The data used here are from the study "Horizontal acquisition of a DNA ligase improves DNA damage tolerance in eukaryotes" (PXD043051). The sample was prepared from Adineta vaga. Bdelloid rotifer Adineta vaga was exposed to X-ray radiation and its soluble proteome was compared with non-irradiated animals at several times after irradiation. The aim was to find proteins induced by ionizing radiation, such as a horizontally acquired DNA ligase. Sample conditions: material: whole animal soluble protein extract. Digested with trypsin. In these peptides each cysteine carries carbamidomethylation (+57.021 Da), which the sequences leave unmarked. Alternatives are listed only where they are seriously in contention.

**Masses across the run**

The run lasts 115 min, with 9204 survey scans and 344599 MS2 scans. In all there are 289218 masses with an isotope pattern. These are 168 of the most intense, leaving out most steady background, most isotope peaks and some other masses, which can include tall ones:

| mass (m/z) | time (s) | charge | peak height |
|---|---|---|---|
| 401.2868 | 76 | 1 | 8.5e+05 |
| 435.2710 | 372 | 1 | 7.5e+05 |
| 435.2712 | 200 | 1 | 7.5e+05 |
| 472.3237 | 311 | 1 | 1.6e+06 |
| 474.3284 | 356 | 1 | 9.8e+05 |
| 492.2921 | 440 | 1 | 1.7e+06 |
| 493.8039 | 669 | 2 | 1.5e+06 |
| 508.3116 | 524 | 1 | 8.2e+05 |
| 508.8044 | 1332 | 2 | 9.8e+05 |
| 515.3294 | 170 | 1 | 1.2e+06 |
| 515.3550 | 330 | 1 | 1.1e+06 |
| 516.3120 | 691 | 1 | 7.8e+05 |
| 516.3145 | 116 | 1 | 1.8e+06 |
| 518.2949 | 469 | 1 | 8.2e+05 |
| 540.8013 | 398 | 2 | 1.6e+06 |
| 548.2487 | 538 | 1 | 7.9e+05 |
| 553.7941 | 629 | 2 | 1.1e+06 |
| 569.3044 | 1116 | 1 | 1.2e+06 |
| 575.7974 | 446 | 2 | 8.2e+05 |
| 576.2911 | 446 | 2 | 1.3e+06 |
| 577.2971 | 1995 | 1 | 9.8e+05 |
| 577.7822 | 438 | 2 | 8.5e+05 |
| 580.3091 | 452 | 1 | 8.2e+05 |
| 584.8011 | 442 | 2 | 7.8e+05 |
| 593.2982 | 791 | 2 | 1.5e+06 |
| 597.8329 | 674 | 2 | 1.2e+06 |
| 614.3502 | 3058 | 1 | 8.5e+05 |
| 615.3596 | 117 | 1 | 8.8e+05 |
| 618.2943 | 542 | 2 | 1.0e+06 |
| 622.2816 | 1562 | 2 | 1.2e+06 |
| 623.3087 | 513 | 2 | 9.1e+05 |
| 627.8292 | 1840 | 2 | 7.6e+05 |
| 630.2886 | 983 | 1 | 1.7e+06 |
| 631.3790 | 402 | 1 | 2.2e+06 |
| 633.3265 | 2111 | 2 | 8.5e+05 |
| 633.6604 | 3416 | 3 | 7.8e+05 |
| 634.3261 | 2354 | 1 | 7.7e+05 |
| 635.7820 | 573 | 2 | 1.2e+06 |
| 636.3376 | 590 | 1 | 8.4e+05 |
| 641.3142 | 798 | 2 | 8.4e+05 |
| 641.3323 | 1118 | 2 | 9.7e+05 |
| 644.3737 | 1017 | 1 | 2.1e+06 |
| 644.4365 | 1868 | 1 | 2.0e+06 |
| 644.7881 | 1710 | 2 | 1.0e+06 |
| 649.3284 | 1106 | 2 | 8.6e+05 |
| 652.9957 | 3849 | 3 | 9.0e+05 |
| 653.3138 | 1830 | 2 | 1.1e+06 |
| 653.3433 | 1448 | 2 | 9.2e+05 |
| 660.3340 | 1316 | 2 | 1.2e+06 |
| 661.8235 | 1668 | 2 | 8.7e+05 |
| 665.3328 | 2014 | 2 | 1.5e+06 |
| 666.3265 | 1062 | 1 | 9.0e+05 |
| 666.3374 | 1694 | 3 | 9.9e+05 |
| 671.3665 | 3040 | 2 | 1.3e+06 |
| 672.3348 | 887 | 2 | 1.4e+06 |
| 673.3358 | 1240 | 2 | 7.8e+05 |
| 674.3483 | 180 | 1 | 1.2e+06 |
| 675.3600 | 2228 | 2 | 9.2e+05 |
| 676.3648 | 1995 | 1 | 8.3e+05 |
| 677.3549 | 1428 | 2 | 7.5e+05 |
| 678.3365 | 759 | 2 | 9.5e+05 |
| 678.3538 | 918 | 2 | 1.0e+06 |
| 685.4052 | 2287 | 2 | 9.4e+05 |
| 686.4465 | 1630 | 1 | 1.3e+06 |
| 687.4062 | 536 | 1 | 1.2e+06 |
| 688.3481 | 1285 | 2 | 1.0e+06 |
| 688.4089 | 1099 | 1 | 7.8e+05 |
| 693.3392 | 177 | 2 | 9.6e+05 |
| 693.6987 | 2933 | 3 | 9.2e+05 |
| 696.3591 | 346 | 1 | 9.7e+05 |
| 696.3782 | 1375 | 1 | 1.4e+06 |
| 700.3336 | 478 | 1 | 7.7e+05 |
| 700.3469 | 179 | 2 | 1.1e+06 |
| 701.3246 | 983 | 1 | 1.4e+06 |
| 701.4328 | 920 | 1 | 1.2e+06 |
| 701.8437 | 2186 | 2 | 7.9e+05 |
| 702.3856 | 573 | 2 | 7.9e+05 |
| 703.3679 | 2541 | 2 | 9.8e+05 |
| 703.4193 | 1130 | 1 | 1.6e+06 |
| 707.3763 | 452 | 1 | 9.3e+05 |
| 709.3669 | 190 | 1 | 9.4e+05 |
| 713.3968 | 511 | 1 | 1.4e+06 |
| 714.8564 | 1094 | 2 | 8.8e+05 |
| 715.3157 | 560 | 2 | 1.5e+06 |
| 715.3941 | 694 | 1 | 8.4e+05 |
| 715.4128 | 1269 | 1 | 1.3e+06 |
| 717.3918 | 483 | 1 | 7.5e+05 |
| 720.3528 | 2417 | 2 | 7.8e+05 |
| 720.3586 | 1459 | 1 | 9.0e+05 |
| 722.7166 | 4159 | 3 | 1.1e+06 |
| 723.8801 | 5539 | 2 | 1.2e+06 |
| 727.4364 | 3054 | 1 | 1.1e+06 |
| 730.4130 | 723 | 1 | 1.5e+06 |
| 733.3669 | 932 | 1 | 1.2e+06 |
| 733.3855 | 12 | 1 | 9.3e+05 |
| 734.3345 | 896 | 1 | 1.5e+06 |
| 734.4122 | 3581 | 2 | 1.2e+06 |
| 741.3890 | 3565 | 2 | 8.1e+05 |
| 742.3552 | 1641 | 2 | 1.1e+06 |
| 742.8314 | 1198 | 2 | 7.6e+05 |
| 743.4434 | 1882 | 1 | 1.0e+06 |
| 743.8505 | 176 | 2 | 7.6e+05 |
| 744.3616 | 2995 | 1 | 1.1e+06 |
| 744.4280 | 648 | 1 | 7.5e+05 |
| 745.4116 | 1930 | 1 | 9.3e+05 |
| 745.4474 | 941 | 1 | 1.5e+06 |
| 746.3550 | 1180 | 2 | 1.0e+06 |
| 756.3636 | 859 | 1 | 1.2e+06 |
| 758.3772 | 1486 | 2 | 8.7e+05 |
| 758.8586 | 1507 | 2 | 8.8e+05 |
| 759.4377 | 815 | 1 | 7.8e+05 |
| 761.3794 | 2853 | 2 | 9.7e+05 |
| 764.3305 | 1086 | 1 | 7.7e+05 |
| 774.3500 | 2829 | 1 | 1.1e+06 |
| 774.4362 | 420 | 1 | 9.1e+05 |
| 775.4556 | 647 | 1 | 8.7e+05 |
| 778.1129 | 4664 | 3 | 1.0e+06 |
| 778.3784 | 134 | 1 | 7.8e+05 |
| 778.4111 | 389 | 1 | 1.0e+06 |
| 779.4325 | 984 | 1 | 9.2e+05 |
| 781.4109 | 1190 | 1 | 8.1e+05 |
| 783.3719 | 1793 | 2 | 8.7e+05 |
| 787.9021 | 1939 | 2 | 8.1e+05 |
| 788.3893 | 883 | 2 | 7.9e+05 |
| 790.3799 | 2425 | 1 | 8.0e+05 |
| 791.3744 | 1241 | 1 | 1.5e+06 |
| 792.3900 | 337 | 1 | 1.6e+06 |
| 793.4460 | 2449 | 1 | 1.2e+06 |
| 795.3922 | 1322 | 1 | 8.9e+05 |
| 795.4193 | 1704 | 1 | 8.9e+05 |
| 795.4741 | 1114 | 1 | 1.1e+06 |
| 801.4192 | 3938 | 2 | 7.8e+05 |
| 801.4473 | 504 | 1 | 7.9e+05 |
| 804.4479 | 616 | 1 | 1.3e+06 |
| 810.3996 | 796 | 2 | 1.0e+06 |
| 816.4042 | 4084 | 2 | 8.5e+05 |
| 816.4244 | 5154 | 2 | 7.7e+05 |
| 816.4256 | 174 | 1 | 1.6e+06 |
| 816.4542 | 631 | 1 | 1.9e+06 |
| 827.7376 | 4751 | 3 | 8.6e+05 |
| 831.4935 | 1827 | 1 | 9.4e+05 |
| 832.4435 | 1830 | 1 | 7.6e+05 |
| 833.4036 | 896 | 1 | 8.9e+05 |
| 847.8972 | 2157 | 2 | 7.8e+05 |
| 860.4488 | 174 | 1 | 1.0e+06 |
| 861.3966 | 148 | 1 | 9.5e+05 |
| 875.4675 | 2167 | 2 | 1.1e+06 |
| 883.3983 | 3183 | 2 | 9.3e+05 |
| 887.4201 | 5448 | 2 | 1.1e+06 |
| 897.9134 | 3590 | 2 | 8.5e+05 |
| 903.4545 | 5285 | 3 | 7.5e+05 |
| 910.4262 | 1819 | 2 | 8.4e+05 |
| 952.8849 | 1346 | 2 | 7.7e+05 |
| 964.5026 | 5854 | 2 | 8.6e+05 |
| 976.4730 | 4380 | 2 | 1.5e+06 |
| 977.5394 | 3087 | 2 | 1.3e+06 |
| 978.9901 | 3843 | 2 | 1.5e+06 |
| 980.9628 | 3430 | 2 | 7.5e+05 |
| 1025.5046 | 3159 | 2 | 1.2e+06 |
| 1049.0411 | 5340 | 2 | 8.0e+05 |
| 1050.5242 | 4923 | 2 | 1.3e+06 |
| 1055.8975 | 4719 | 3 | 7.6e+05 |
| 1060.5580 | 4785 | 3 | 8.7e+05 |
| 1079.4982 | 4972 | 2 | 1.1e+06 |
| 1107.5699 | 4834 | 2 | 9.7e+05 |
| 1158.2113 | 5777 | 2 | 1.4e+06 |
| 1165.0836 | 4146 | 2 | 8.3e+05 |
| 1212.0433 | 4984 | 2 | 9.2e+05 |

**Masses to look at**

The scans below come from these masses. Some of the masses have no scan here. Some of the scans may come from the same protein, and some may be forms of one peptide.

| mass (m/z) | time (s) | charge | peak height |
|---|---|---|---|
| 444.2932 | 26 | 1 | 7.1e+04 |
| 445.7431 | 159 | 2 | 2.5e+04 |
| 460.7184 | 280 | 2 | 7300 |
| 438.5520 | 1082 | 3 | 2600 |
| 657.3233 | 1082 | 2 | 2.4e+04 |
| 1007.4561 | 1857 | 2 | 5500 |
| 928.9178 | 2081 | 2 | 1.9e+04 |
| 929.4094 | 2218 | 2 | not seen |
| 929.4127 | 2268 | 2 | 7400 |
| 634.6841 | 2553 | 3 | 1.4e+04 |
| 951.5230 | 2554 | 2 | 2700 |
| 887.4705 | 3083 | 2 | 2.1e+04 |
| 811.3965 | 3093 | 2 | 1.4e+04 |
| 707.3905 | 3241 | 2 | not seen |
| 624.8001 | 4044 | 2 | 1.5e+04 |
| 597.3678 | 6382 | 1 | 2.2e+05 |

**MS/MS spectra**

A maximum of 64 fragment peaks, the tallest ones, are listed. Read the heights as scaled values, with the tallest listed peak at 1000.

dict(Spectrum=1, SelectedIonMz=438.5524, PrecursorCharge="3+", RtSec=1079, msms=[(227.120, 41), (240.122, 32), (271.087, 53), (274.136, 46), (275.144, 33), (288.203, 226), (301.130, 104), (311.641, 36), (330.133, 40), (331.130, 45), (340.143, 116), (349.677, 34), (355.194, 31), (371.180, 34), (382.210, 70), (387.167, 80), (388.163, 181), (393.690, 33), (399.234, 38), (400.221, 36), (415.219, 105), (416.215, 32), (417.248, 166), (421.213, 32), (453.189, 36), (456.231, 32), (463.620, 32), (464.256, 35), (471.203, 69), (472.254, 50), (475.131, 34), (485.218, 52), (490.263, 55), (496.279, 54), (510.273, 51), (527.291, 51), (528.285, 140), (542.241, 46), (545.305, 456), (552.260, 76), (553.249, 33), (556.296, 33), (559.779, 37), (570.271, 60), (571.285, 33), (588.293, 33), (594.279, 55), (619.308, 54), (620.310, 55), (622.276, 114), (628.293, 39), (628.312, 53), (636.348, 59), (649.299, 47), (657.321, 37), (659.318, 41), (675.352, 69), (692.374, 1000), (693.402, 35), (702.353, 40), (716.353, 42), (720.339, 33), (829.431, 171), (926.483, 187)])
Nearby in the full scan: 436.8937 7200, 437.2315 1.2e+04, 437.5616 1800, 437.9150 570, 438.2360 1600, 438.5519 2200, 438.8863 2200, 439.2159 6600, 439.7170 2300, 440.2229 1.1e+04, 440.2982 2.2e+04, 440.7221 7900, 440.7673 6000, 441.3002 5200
Peptide candidates:
#1 HYSPHFQEIR, near certain, 99%
Protein: Uncharacterized protein (EDS130_LOCUS6392, A0A814S182, Adineta ricciae)
Assignments: 288.203 = y2, 301.130 = b2, 311.641 = b5 2+, 388.163 = b3, 399.234 = y3-H2O, 400.221 = y3-NH3, 415.219 = y6 2+, 417.248 = y3, 485.218 = b4, 527.291 = y4-H2O, 528.285 = y4-NH3, 542.241 = HFQE internal, 545.305 = y4, 570.271 = b9 2+, 594.279 = a5, 622.276 = b5, 657.321 = precursor 2+, 675.352 = y5-NH3, 692.374 = y5, 829.431 = y6, 926.483 = y7

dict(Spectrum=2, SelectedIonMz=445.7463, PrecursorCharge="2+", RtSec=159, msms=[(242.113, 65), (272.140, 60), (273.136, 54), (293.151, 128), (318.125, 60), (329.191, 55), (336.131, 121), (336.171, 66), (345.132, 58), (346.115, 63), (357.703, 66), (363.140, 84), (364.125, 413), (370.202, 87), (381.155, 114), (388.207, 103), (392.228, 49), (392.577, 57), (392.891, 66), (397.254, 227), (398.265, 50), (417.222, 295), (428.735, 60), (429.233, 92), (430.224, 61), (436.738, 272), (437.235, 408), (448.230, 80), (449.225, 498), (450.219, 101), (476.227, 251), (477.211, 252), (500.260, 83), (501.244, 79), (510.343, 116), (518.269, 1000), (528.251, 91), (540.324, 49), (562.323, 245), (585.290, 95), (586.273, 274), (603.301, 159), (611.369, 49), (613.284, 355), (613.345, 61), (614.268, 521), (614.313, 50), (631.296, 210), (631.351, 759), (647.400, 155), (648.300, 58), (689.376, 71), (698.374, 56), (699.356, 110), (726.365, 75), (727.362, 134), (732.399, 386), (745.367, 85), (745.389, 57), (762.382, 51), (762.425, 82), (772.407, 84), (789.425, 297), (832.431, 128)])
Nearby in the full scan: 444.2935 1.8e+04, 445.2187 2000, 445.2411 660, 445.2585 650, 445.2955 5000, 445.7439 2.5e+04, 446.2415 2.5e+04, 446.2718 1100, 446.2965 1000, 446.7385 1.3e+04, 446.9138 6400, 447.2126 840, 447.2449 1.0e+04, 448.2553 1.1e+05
Peptide candidates: unknown

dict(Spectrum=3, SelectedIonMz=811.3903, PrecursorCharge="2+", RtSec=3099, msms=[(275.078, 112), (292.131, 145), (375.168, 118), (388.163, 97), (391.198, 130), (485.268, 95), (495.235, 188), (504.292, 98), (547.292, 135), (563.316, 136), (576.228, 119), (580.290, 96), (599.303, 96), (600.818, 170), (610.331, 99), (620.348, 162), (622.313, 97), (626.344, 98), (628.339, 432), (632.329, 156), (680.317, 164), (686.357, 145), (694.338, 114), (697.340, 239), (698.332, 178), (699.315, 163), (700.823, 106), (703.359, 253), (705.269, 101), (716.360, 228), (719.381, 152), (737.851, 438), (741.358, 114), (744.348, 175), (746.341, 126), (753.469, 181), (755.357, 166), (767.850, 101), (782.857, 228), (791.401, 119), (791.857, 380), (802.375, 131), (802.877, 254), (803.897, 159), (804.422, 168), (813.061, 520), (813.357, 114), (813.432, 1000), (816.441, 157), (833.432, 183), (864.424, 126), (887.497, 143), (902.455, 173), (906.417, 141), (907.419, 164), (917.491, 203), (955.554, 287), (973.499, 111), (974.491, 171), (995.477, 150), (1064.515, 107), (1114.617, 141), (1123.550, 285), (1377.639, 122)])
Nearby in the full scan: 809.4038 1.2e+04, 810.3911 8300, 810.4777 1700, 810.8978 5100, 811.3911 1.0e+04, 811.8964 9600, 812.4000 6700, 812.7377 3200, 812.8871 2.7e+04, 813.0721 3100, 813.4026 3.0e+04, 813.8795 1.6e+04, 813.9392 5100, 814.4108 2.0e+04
Peptide candidates:
#1 FPTDDETLAEENLK, very likely, 95%
Protein: Septin (JYZ213_LOCUS20031, A0A814I000, Adineta steineri)
Assignments: 485.268 = y4-H2O, 576.228 = b5, 632.329 = y5, 680.317 = y12-H2O 2+, 703.359 = y6, 705.269 = b6, 737.851 = y13 2+, 802.375 = precursor-H2O 2+, 802.877 = precursor-NH3 2+, 816.441 = y7, 917.491 = y8, 1377.639 = y12

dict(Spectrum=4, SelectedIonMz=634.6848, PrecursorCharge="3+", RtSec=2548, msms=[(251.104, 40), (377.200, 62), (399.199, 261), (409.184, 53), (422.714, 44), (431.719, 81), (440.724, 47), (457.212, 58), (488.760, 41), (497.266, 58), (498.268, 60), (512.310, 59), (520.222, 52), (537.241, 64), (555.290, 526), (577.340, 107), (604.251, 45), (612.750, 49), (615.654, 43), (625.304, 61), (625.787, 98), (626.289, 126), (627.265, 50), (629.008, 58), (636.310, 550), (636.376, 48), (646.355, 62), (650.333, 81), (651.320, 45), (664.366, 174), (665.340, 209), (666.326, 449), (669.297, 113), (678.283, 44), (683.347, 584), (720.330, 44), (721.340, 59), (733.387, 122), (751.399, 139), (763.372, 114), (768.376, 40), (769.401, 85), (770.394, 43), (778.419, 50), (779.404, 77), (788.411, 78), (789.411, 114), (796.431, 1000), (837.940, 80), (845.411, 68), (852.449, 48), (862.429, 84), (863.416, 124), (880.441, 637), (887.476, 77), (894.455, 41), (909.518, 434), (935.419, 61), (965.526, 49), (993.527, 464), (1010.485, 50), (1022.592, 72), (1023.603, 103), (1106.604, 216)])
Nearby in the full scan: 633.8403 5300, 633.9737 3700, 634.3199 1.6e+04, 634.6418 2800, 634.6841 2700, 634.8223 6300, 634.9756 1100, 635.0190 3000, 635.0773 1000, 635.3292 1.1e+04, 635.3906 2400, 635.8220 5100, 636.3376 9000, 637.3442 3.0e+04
Peptide candidates:
#1 KVVSYSSELLLQGVHDK, near certain, 99%
Protein: Costars domain-containing protein (BJG266_LOCUS26549, A0A813R2B4, Adineta steineri)
Assignments: 251.104 = SY internal, 399.199 = y3, 409.184 = GVHD internal, 431.719 = b8-H2O 2+, 440.724 = b8 2+, 497.266 = b9 2+, 498.268 = y4, 555.290 = y5, 577.340 = b5, 629.008 = precursor-NH3 3+, 636.376 = a6, 646.355 = b6-H2O, 664.366 = b6, 665.340 = y6-H2O, 666.326 = y6-NH3, 683.347 = y6, 733.387 = b7-H2O, 751.399 = b7, 778.419 = y7-H2O, 779.404 = y7-NH3, 788.411 = y14 2+, 796.431 = y7, 837.940 = y15 2+, 852.449 = a8, 862.429 = b8-H2O, 863.416 = b8-NH3, 880.441 = b8, 887.476 = y16 2+, 909.518 = y8, 965.526 = a9, 993.527 = b9, 1022.592 = y9, 1106.604 = b10

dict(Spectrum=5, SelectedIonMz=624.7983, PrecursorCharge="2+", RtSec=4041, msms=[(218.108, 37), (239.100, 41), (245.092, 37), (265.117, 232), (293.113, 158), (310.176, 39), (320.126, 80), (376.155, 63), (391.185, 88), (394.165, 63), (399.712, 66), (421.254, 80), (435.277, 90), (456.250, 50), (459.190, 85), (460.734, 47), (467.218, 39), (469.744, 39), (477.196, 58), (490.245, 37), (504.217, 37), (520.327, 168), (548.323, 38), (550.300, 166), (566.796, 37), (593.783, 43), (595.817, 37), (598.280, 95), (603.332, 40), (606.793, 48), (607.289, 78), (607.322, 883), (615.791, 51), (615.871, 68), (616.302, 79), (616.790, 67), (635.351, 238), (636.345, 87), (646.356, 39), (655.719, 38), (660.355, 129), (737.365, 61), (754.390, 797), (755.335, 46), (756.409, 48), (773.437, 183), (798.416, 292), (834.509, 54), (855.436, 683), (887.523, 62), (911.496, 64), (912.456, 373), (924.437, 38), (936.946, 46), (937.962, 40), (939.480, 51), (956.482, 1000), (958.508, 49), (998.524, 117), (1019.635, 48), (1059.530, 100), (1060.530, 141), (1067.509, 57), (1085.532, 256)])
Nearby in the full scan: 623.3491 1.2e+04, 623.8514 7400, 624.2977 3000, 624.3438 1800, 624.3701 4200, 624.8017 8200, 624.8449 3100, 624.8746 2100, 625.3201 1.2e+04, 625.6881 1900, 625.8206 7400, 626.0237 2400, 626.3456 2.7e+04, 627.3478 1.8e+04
Peptide candidates:
#1 YETTFGDLFR, near certain, 99%
Protein: Costars domain-containing protein (BJG266_LOCUS26549, A0A813R2B4, Adineta steineri)
Assignments: 265.117 = a2, 293.113 = b2, 320.126 = FGD internal, 376.155 = b3-H2O, 394.165 = b3, 435.277 = y3, 469.744 = y8-H2O 2+, 477.196 = b4-H2O, 550.300 = y4, 607.322 = y5, 615.791 = precursor-H2O 2+, 737.365 = y6-NH3, 754.390 = y6, 855.436 = y7, 956.482 = y8, 1067.509 = y9-H2O, 1085.532 = y9

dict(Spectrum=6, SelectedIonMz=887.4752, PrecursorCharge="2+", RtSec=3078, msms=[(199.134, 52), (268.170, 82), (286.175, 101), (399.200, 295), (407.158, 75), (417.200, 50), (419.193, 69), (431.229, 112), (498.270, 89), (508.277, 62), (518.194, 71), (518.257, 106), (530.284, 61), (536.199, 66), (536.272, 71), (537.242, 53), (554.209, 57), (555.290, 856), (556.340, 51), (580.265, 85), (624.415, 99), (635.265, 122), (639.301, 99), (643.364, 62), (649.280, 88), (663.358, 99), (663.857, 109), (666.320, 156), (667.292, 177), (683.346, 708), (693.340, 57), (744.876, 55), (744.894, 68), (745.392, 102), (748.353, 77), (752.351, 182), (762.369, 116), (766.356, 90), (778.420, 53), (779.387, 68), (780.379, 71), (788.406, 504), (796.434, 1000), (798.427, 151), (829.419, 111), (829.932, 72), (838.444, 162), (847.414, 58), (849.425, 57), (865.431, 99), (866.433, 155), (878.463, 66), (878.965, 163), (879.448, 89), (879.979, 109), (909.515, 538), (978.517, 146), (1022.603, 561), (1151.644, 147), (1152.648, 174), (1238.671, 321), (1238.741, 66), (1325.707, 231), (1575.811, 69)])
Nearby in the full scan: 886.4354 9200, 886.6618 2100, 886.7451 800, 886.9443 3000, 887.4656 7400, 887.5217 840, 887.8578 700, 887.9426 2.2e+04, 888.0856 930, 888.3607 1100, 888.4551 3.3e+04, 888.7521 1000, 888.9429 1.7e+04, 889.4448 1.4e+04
Against scan 4, this peptide measures about 128.10 Da lighter. Recurring here: that scan's y3, y4, y5, y6, y7, y8, y9 and y14 2+. Moved by the same mass: that scan's b6 to 536.272 (b5 here), b8 to 752.351 (b7 here), b9 to 865.431 (b8 here), b10 to 978.517 (b9 here).
Peptide candidates:
#1 VVSYSSELLLQGVHDK, near certain, 99%
Protein: Costars domain-containing protein (BJG266_LOCUS26549, A0A813R2B4, Adineta steineri)
Assignments: 286.175 = b3, 399.200 = y3, 417.200 = SSEL internal, 431.229 = b4-H2O, 498.270 = y4, 508.277 = a5, 518.257 = b5-H2O, 536.272 = b5, 555.290 = y5, 663.358 = y12 2+, 663.857 = y12 2+ isotope, 666.320 = y6-NH3, 683.346 = y6, 744.894 = y13 2+, 745.392 = y13 2+ isotope, 752.351 = b7, 778.420 = y7-H2O, 788.406 = y14 2+, 796.434 = y7, 829.419 = y15-NH3 2+, 847.414 = b8-H2O, 865.431 = b8, 878.463 = precursor-H2O 2+, 878.965 = precursor-NH3 2+, 909.515 = y8, 978.517 = b9, 1022.603 = y9, 1151.644 = y10, 1152.648 = y10 isotope, 1238.671 = y11, 1325.707 = y12, 1575.811 = y14

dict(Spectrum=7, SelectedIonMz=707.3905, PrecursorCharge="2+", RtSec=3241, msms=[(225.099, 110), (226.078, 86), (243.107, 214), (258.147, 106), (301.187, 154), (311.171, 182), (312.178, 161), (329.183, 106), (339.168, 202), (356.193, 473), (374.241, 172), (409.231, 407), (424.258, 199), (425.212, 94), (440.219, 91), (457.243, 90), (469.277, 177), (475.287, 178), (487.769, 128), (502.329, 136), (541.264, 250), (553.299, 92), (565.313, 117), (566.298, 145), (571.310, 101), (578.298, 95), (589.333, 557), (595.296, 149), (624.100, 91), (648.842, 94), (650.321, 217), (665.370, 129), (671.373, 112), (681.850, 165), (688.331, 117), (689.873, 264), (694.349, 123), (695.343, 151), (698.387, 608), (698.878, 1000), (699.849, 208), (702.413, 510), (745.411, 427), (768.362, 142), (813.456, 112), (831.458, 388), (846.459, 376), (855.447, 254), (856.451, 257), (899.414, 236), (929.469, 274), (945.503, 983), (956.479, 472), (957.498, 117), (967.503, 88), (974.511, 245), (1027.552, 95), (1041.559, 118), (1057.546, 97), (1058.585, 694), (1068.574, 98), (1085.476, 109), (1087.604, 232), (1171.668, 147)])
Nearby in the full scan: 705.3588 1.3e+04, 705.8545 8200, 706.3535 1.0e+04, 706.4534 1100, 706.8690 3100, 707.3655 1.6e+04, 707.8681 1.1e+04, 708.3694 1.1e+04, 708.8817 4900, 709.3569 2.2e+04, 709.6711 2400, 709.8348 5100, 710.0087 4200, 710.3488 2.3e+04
Peptide candidates:
#1 QNILNELNTAGVK, very likely, 90%
#2 QNILNELNSAGIK, long shot, 10%
Protein: Septin (JYZ213_LOCUS20031, A0A814I000, Adineta steineri)
Assignments under the best match: 225.099 = b2-H2O, 243.107 = b2, 311.171 = LNT-H2O internal, 329.183 = LNT internal, 339.168 = b3-NH3, 356.193 = b3, 374.241 = y4, 469.277 = b4, 475.287 = y5, 565.313 = b5-H2O, 566.298 = b5-NH3, 589.333 = y6, 694.349 = b6-H2O, 695.343 = b6-NH3, 698.387 = precursor-H2O 2+, 698.878 = precursor-NH3 2+, 702.413 = y7, 831.458 = y8, 945.503 = y9, 1041.559 = y10-NH3, 1058.585 = y10, 1171.668 = y11

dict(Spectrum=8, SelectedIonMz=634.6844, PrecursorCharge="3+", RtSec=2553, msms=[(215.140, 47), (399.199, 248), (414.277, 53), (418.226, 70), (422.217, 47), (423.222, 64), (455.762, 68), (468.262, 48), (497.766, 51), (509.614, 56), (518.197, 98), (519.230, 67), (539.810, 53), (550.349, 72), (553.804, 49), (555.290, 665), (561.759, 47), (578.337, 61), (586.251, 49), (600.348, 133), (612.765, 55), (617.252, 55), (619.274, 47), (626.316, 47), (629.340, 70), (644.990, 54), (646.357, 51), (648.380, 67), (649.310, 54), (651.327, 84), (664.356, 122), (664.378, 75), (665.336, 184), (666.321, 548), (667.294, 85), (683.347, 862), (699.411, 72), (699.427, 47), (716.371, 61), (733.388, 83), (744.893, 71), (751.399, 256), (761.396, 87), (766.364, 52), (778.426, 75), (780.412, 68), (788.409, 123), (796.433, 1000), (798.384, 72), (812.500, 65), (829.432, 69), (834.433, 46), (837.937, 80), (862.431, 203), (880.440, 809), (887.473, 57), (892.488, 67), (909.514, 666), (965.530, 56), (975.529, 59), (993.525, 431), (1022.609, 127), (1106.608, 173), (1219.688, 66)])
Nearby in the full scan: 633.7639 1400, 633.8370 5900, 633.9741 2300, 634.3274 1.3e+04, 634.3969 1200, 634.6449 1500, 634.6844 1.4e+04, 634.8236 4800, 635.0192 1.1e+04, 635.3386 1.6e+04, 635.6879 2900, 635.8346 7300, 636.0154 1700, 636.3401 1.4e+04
The same precursor as scan 4 and at about the same time. The peaks in common include that scan's y5, y6, y7, y8, y9, y14 2+, y15 2+ and y16 2+.
Peptide candidates:
#1 KVVSYSSELLLQGVHDK, near certain, 99%
Protein: Costars domain-containing protein (BJG266_LOCUS26549, A0A813R2B4, Adineta steineri)
Assignments: 399.199 = y3, 414.277 = b4, 422.217 = QGVH internal, 553.804 = b10 2+, 555.290 = y5, 646.357 = b6-H2O, 665.336 = y6-H2O, 666.321 = y6-NH3, 683.347 = y6, 733.388 = b7-H2O, 744.893 = y13 2+, 751.399 = b7, 778.426 = y7-H2O, 788.409 = y14 2+, 796.433 = y7, 829.432 = y15-NH3 2+, 837.937 = y15 2+, 862.431 = b8-H2O, 880.440 = b8, 887.473 = y16 2+, 892.488 = y8-NH3, 909.514 = y8, 965.530 = a9, 975.529 = b9-H2O, 993.525 = b9, 1022.609 = y9, 1106.608 = b10, 1219.688 = b11

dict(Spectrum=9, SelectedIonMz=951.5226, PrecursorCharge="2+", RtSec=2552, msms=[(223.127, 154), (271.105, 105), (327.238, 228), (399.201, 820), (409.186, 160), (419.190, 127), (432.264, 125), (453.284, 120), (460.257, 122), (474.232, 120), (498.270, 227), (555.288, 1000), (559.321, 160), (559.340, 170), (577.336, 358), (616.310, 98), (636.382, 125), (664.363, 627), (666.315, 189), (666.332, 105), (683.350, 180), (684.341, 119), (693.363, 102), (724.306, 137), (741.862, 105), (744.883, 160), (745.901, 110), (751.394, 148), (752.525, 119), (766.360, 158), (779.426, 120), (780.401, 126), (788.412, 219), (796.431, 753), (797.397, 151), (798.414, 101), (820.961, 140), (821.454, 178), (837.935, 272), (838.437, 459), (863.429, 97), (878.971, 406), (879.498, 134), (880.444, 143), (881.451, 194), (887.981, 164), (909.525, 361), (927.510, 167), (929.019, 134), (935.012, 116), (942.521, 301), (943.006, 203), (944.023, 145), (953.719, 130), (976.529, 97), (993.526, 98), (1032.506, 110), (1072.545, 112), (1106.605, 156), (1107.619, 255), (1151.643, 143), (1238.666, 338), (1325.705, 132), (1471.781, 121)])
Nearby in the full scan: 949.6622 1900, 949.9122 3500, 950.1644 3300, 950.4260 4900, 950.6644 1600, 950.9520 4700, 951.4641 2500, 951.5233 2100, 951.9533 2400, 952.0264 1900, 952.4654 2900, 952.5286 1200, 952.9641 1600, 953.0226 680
Same neutral mass as scan 8, in a different charge state and at about the same time. Recurring here: that scan's y3, y5, y6, y7, y8, y13 2+, y14 2+ and y15 2+.
Peptide candidates:
#1 KVVSYSSELLLQGVHDK, near certain, 99%
Protein: Costars domain-containing protein (BJG266_LOCUS26549, A0A813R2B4, Adineta steineri)
Assignments: 327.238 = b3, 399.201 = y3, 409.186 = GVHD internal, 498.270 = y4, 555.288 = y5, 559.321 = b5-H2O, 577.336 = b5, 664.363 = b6, 666.315 = y6-NH3, 683.350 = y6, 744.883 = y13 2+, 751.394 = b7, 788.412 = y14 2+, 796.431 = y7, 820.961 = b15 2+, 837.935 = y15 2+, 838.437 = y15 2+ isotope, 863.429 = b8-NH3, 878.971 = y16-NH3 2+, 880.444 = b8, 909.525 = y8, 942.521 = precursor-H2O 2+, 943.006 = precursor-NH3 2+, 993.526 = b9, 1106.605 = b10, 1151.643 = y10, 1238.666 = y11, 1325.705 = y12

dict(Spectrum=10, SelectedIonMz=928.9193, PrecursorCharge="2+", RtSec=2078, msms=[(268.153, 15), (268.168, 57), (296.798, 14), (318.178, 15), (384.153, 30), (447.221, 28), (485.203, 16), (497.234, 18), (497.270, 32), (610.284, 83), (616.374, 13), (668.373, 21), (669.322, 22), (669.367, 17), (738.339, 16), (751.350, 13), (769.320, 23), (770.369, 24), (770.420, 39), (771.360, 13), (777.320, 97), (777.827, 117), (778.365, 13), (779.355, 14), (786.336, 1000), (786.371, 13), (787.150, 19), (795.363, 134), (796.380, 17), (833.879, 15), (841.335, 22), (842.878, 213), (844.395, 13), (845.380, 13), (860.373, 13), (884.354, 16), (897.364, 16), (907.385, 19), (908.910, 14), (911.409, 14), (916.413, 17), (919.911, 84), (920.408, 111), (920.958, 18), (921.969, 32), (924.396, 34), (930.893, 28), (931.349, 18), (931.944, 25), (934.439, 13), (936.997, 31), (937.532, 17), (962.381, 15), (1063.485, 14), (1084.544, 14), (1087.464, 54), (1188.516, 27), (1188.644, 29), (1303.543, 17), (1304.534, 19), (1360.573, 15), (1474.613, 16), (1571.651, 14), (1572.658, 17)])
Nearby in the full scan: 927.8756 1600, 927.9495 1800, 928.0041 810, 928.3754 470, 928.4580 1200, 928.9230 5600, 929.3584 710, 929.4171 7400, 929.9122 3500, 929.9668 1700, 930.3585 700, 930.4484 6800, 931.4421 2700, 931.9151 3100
Peptide candidates:
#1 ATLPNGDTYEGQYENGK, near certain, 99%
Protein: Radial spoke head 1-like protein (BJG266_LOCUS23373, A0A815CRA9, Adineta steineri)
Assignments: 268.168 = b3-H2O, 318.178 = y3, 384.153 = PNGD internal, 447.221 = y4, 485.203 = PNGDT internal, 497.270 = b5, 610.284 = y5, 669.322 = b7, 738.339 = y6, 770.369 = b8, 777.827 = y14-NH3 2+, 786.336 = y14 2+, 795.363 = y7, 833.879 = y15-H2O 2+, 842.878 = y15 2+, 907.385 = y8-NH3, 916.413 = b9-NH3, 919.911 = precursor-H2O 2+, 920.408 = precursor-NH3 2+, 1087.464 = y9, 1188.516 = y10, 1303.543 = y11, 1360.573 = y12, 1474.613 = y13, 1571.651 = y14, 1572.658 = y14 isotope

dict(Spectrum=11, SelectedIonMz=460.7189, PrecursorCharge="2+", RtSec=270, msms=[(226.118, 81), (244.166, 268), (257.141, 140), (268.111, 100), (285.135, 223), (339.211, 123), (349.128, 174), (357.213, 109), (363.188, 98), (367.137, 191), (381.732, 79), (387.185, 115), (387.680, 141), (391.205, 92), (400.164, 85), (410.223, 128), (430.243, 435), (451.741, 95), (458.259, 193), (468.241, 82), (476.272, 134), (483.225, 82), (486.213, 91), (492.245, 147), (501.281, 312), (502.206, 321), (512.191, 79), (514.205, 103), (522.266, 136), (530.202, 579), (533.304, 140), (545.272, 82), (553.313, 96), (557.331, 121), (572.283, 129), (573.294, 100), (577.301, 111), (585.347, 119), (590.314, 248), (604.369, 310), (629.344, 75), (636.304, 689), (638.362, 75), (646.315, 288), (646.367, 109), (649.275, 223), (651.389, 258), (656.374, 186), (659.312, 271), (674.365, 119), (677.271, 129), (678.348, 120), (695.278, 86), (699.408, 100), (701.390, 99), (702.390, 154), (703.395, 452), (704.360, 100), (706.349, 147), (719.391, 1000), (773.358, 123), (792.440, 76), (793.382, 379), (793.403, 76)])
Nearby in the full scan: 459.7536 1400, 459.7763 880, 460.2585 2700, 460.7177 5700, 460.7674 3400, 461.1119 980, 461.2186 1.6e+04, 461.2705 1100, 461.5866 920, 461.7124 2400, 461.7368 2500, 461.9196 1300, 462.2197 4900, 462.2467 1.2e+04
Peptide candidates:
#1 FHDNYPK, very likely, 95%
Protein: Radial spoke head 1-like protein (BJG266_LOCUS23373, A0A815CRA9, Adineta steineri)
Assignments: 244.166 = y2, 257.141 = a2, 285.135 = b2, 387.185 = y6 2+, 400.164 = b3, 486.213 = a4, 514.205 = b4, 636.304 = y5, 649.275 = a5, 677.271 = b5, 773.358 = y6

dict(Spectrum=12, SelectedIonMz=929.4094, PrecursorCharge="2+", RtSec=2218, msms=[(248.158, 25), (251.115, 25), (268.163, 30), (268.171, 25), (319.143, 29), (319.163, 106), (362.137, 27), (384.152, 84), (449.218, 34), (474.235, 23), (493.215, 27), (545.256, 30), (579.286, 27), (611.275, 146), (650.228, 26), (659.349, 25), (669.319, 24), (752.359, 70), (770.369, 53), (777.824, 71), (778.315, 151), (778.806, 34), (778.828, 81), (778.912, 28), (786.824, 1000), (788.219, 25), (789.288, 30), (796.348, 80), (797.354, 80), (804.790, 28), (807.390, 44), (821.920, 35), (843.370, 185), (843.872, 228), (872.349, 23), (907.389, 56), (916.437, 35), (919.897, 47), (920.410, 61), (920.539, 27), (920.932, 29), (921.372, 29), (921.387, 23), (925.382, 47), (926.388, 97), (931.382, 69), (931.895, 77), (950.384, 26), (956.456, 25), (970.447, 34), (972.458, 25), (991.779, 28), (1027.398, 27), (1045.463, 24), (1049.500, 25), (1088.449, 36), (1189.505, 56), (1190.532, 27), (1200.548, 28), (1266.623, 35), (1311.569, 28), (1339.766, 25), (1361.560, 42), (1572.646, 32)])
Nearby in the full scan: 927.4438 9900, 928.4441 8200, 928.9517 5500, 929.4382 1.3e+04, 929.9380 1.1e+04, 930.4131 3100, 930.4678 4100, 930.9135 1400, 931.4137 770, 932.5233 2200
Compared with scan 10, the neutral mass is about 0.98 Da heavier. Shared peaks include scan 10's b7 and b8. Moved by the same mass: scan 10's y3 to 319.163, y5 to 611.275, y7 to 796.348, y9 to 1088.449, y10 to 1189.505.
Peptide candidates:
#1 ATLPNGDTYEGQYEN[Deamidated]GK, very likely, 90%
Protein: Radial spoke head 1-like protein (BJG266_LOCUS23373, A0A815CRA9, Adineta steineri)
Assignments: 268.163 = b3-H2O, 319.163 = y3, 384.152 = PNGD internal, 611.275 = y5, 669.319 = b7, 752.359 = b8-H2O, 770.369 = b8, 777.824 = y14-H2O 2+, 778.315 = y14-NH3 2+, 786.824 = y14 2+, 796.348 = y7, 797.354 = y7 isotope, 843.370 = y15 2+, 843.872 = y15 2+ isotope, 907.389 = y8-H2O, 920.410 = precursor-H2O 2+, 925.382 = y8, 1045.463 = b10-NH3, 1088.449 = y9, 1189.505 = y10, 1361.560 = y12, 1572.646 = y14

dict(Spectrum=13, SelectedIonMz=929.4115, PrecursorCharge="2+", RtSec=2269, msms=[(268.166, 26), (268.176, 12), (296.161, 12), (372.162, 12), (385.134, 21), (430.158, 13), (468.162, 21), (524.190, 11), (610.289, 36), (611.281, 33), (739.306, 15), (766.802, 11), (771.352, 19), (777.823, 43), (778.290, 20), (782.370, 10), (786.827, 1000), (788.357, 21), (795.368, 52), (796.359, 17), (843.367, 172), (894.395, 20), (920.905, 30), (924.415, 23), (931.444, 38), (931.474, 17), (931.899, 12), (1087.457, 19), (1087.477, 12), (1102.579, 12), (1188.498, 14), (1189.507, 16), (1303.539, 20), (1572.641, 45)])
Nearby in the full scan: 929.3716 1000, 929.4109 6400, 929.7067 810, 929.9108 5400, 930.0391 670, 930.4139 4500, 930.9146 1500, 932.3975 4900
Same precursor as scan 12. A modification may sit on another residue here, which would move the fragments between the two sites. The peaks in common include that scan's y14, y14 2+ and y15 2+.
Peptide candidates:
#1 ATLPN[Deamidated]GDTYEGQYENGK, very likely, 90%
Protein: Radial spoke head 1-like protein (BJG266_LOCUS23373, A0A815CRA9, Adineta steineri)
Assignments: 268.166 = b3-H2O, 385.134 = PN[Deamidated]GD internal, 610.289 = y5, 771.352 = b8, 777.823 = y14-H2O 2+, 786.827 = y14 2+, 795.368 = y7, 843.367 = y15 2+, 920.905 = precursor-NH3 2+, 924.415 = y8, 1087.477 = y9, 1188.498 = y10, 1189.507 = y10 isotope, 1303.539 = y11, 1572.641 = y14

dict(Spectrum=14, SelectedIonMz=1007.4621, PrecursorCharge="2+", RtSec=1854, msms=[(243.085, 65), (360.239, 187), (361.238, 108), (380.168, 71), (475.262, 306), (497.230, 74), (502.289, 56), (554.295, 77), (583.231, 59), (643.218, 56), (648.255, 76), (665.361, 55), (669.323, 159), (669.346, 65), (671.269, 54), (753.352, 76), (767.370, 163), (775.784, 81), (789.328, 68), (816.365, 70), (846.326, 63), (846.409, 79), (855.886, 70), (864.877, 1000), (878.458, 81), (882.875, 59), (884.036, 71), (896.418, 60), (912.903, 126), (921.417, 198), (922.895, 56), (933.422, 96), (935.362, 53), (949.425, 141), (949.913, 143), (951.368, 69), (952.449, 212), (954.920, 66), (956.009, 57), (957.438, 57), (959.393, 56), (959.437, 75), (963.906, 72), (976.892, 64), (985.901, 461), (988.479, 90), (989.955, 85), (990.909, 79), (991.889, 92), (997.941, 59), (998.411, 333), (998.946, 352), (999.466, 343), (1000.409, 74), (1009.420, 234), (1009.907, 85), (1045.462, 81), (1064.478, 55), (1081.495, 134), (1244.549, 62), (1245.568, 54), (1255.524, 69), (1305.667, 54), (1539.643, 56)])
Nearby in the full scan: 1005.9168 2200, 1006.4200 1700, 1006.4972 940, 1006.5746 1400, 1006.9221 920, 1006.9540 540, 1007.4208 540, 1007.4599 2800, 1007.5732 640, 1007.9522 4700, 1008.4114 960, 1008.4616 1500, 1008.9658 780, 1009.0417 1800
Relative to scan 12, the neutral mass is about 156.11 Da heavier. Recurring here: that scan's b7. Shifted by that mass: scan 12's y3 to 475.262 (y4 here), y5 to 767.370 (y6 here), y7 to 952.449 (y8 here), y8 to 1081.495 (y9 here), y9 to 1244.549 (y10 here).
Peptide candidates:
#1 ATLPNGDTYEGQYEN[Deamidated]GKR, near certain, 99%
Protein: Radial spoke head 1-like protein (BJG266_LOCUS23373, A0A815CRA9, Adineta steineri)
Assignments: 360.239 = y3, 475.262 = y4, 554.295 = b6, 669.323 = b7, 753.352 = b8-NH3, 767.370 = y6, 816.365 = y14 2+, 855.886 = y15-H2O 2+, 864.877 = y15 2+, 912.903 = y16-NH3 2+, 921.417 = y16 2+, 933.422 = b9, 952.449 = y8, 998.946 = precursor-NH3 2+, 1045.462 = b10-NH3, 1064.478 = y9-NH3, 1081.495 = y9, 1244.549 = y10, 1539.643 = b14

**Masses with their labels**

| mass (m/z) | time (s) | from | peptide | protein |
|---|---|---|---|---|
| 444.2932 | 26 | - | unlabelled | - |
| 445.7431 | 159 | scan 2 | unlabelled | - |
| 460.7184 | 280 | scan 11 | FHDNYPK | Radial spoke head 1-like protein (A0A815CRA9) |
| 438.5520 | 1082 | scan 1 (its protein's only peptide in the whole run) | HYSPHFQEIR | Uncharacterized protein (A0A814S182) (rests on one peptide) |
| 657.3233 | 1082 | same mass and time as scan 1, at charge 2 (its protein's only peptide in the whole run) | HYSPHFQEIR | Uncharacterized protein (A0A814S182) (rests on one peptide) |
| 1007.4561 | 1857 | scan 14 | ATLPNGDTYEGQYEN[Deamidated]GKR | Radial spoke head 1-like protein (A0A815CRA9) |
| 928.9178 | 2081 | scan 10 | ATLPNGDTYEGQYENGK | Radial spoke head 1-like protein (A0A815CRA9) |
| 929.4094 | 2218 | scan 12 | ATLPNGDTYEGQYEN[Deamidated]GK | Radial spoke head 1-like protein (A0A815CRA9) |
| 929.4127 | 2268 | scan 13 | ATLPN[Deamidated]GDTYEGQYENGK | Radial spoke head 1-like protein (A0A815CRA9) |
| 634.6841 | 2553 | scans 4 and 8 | KVVSYSSELLLQGVHDK | Costars domain-containing protein (A0A813R2B4) |
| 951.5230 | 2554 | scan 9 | KVVSYSSELLLQGVHDK | Costars domain-containing protein (A0A813R2B4) |
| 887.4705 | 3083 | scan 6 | VVSYSSELLLQGVHDK | Costars domain-containing protein (A0A813R2B4) |
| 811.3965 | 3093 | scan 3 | FPTDDETLAEENLK | Septin (A0A814I000) |
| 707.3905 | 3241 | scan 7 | QNILNELNTAGVK | Septin (A0A814I000) |
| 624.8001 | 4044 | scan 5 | YETTFGDLFR | Costars domain-containing protein (A0A813R2B4) |
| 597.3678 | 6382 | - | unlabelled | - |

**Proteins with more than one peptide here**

- Scans 3 and 7: 2 peptides of Septin (JYZ213_LOCUS20031, A0A814I000, Adineta steineri). These scans cover residues 205-217 and 221-234 of its 419 residues.
- Scans 4, 5, 6, 8 and 9: 3 peptides of Costars domain-containing protein (BJG266_LOCUS26549, A0A813R2B4, Adineta steineri). These scans cover residues 31-40 and 62-78 of its 87 residues.
- Scans 10, 11, 12, 13 and 14: 3 peptides of Radial spoke head 1-like protein (BJG266_LOCUS23373, A0A815CRA9, Adineta steineri). These scans cover residues 36-53 and 163-169 of its 293 residues.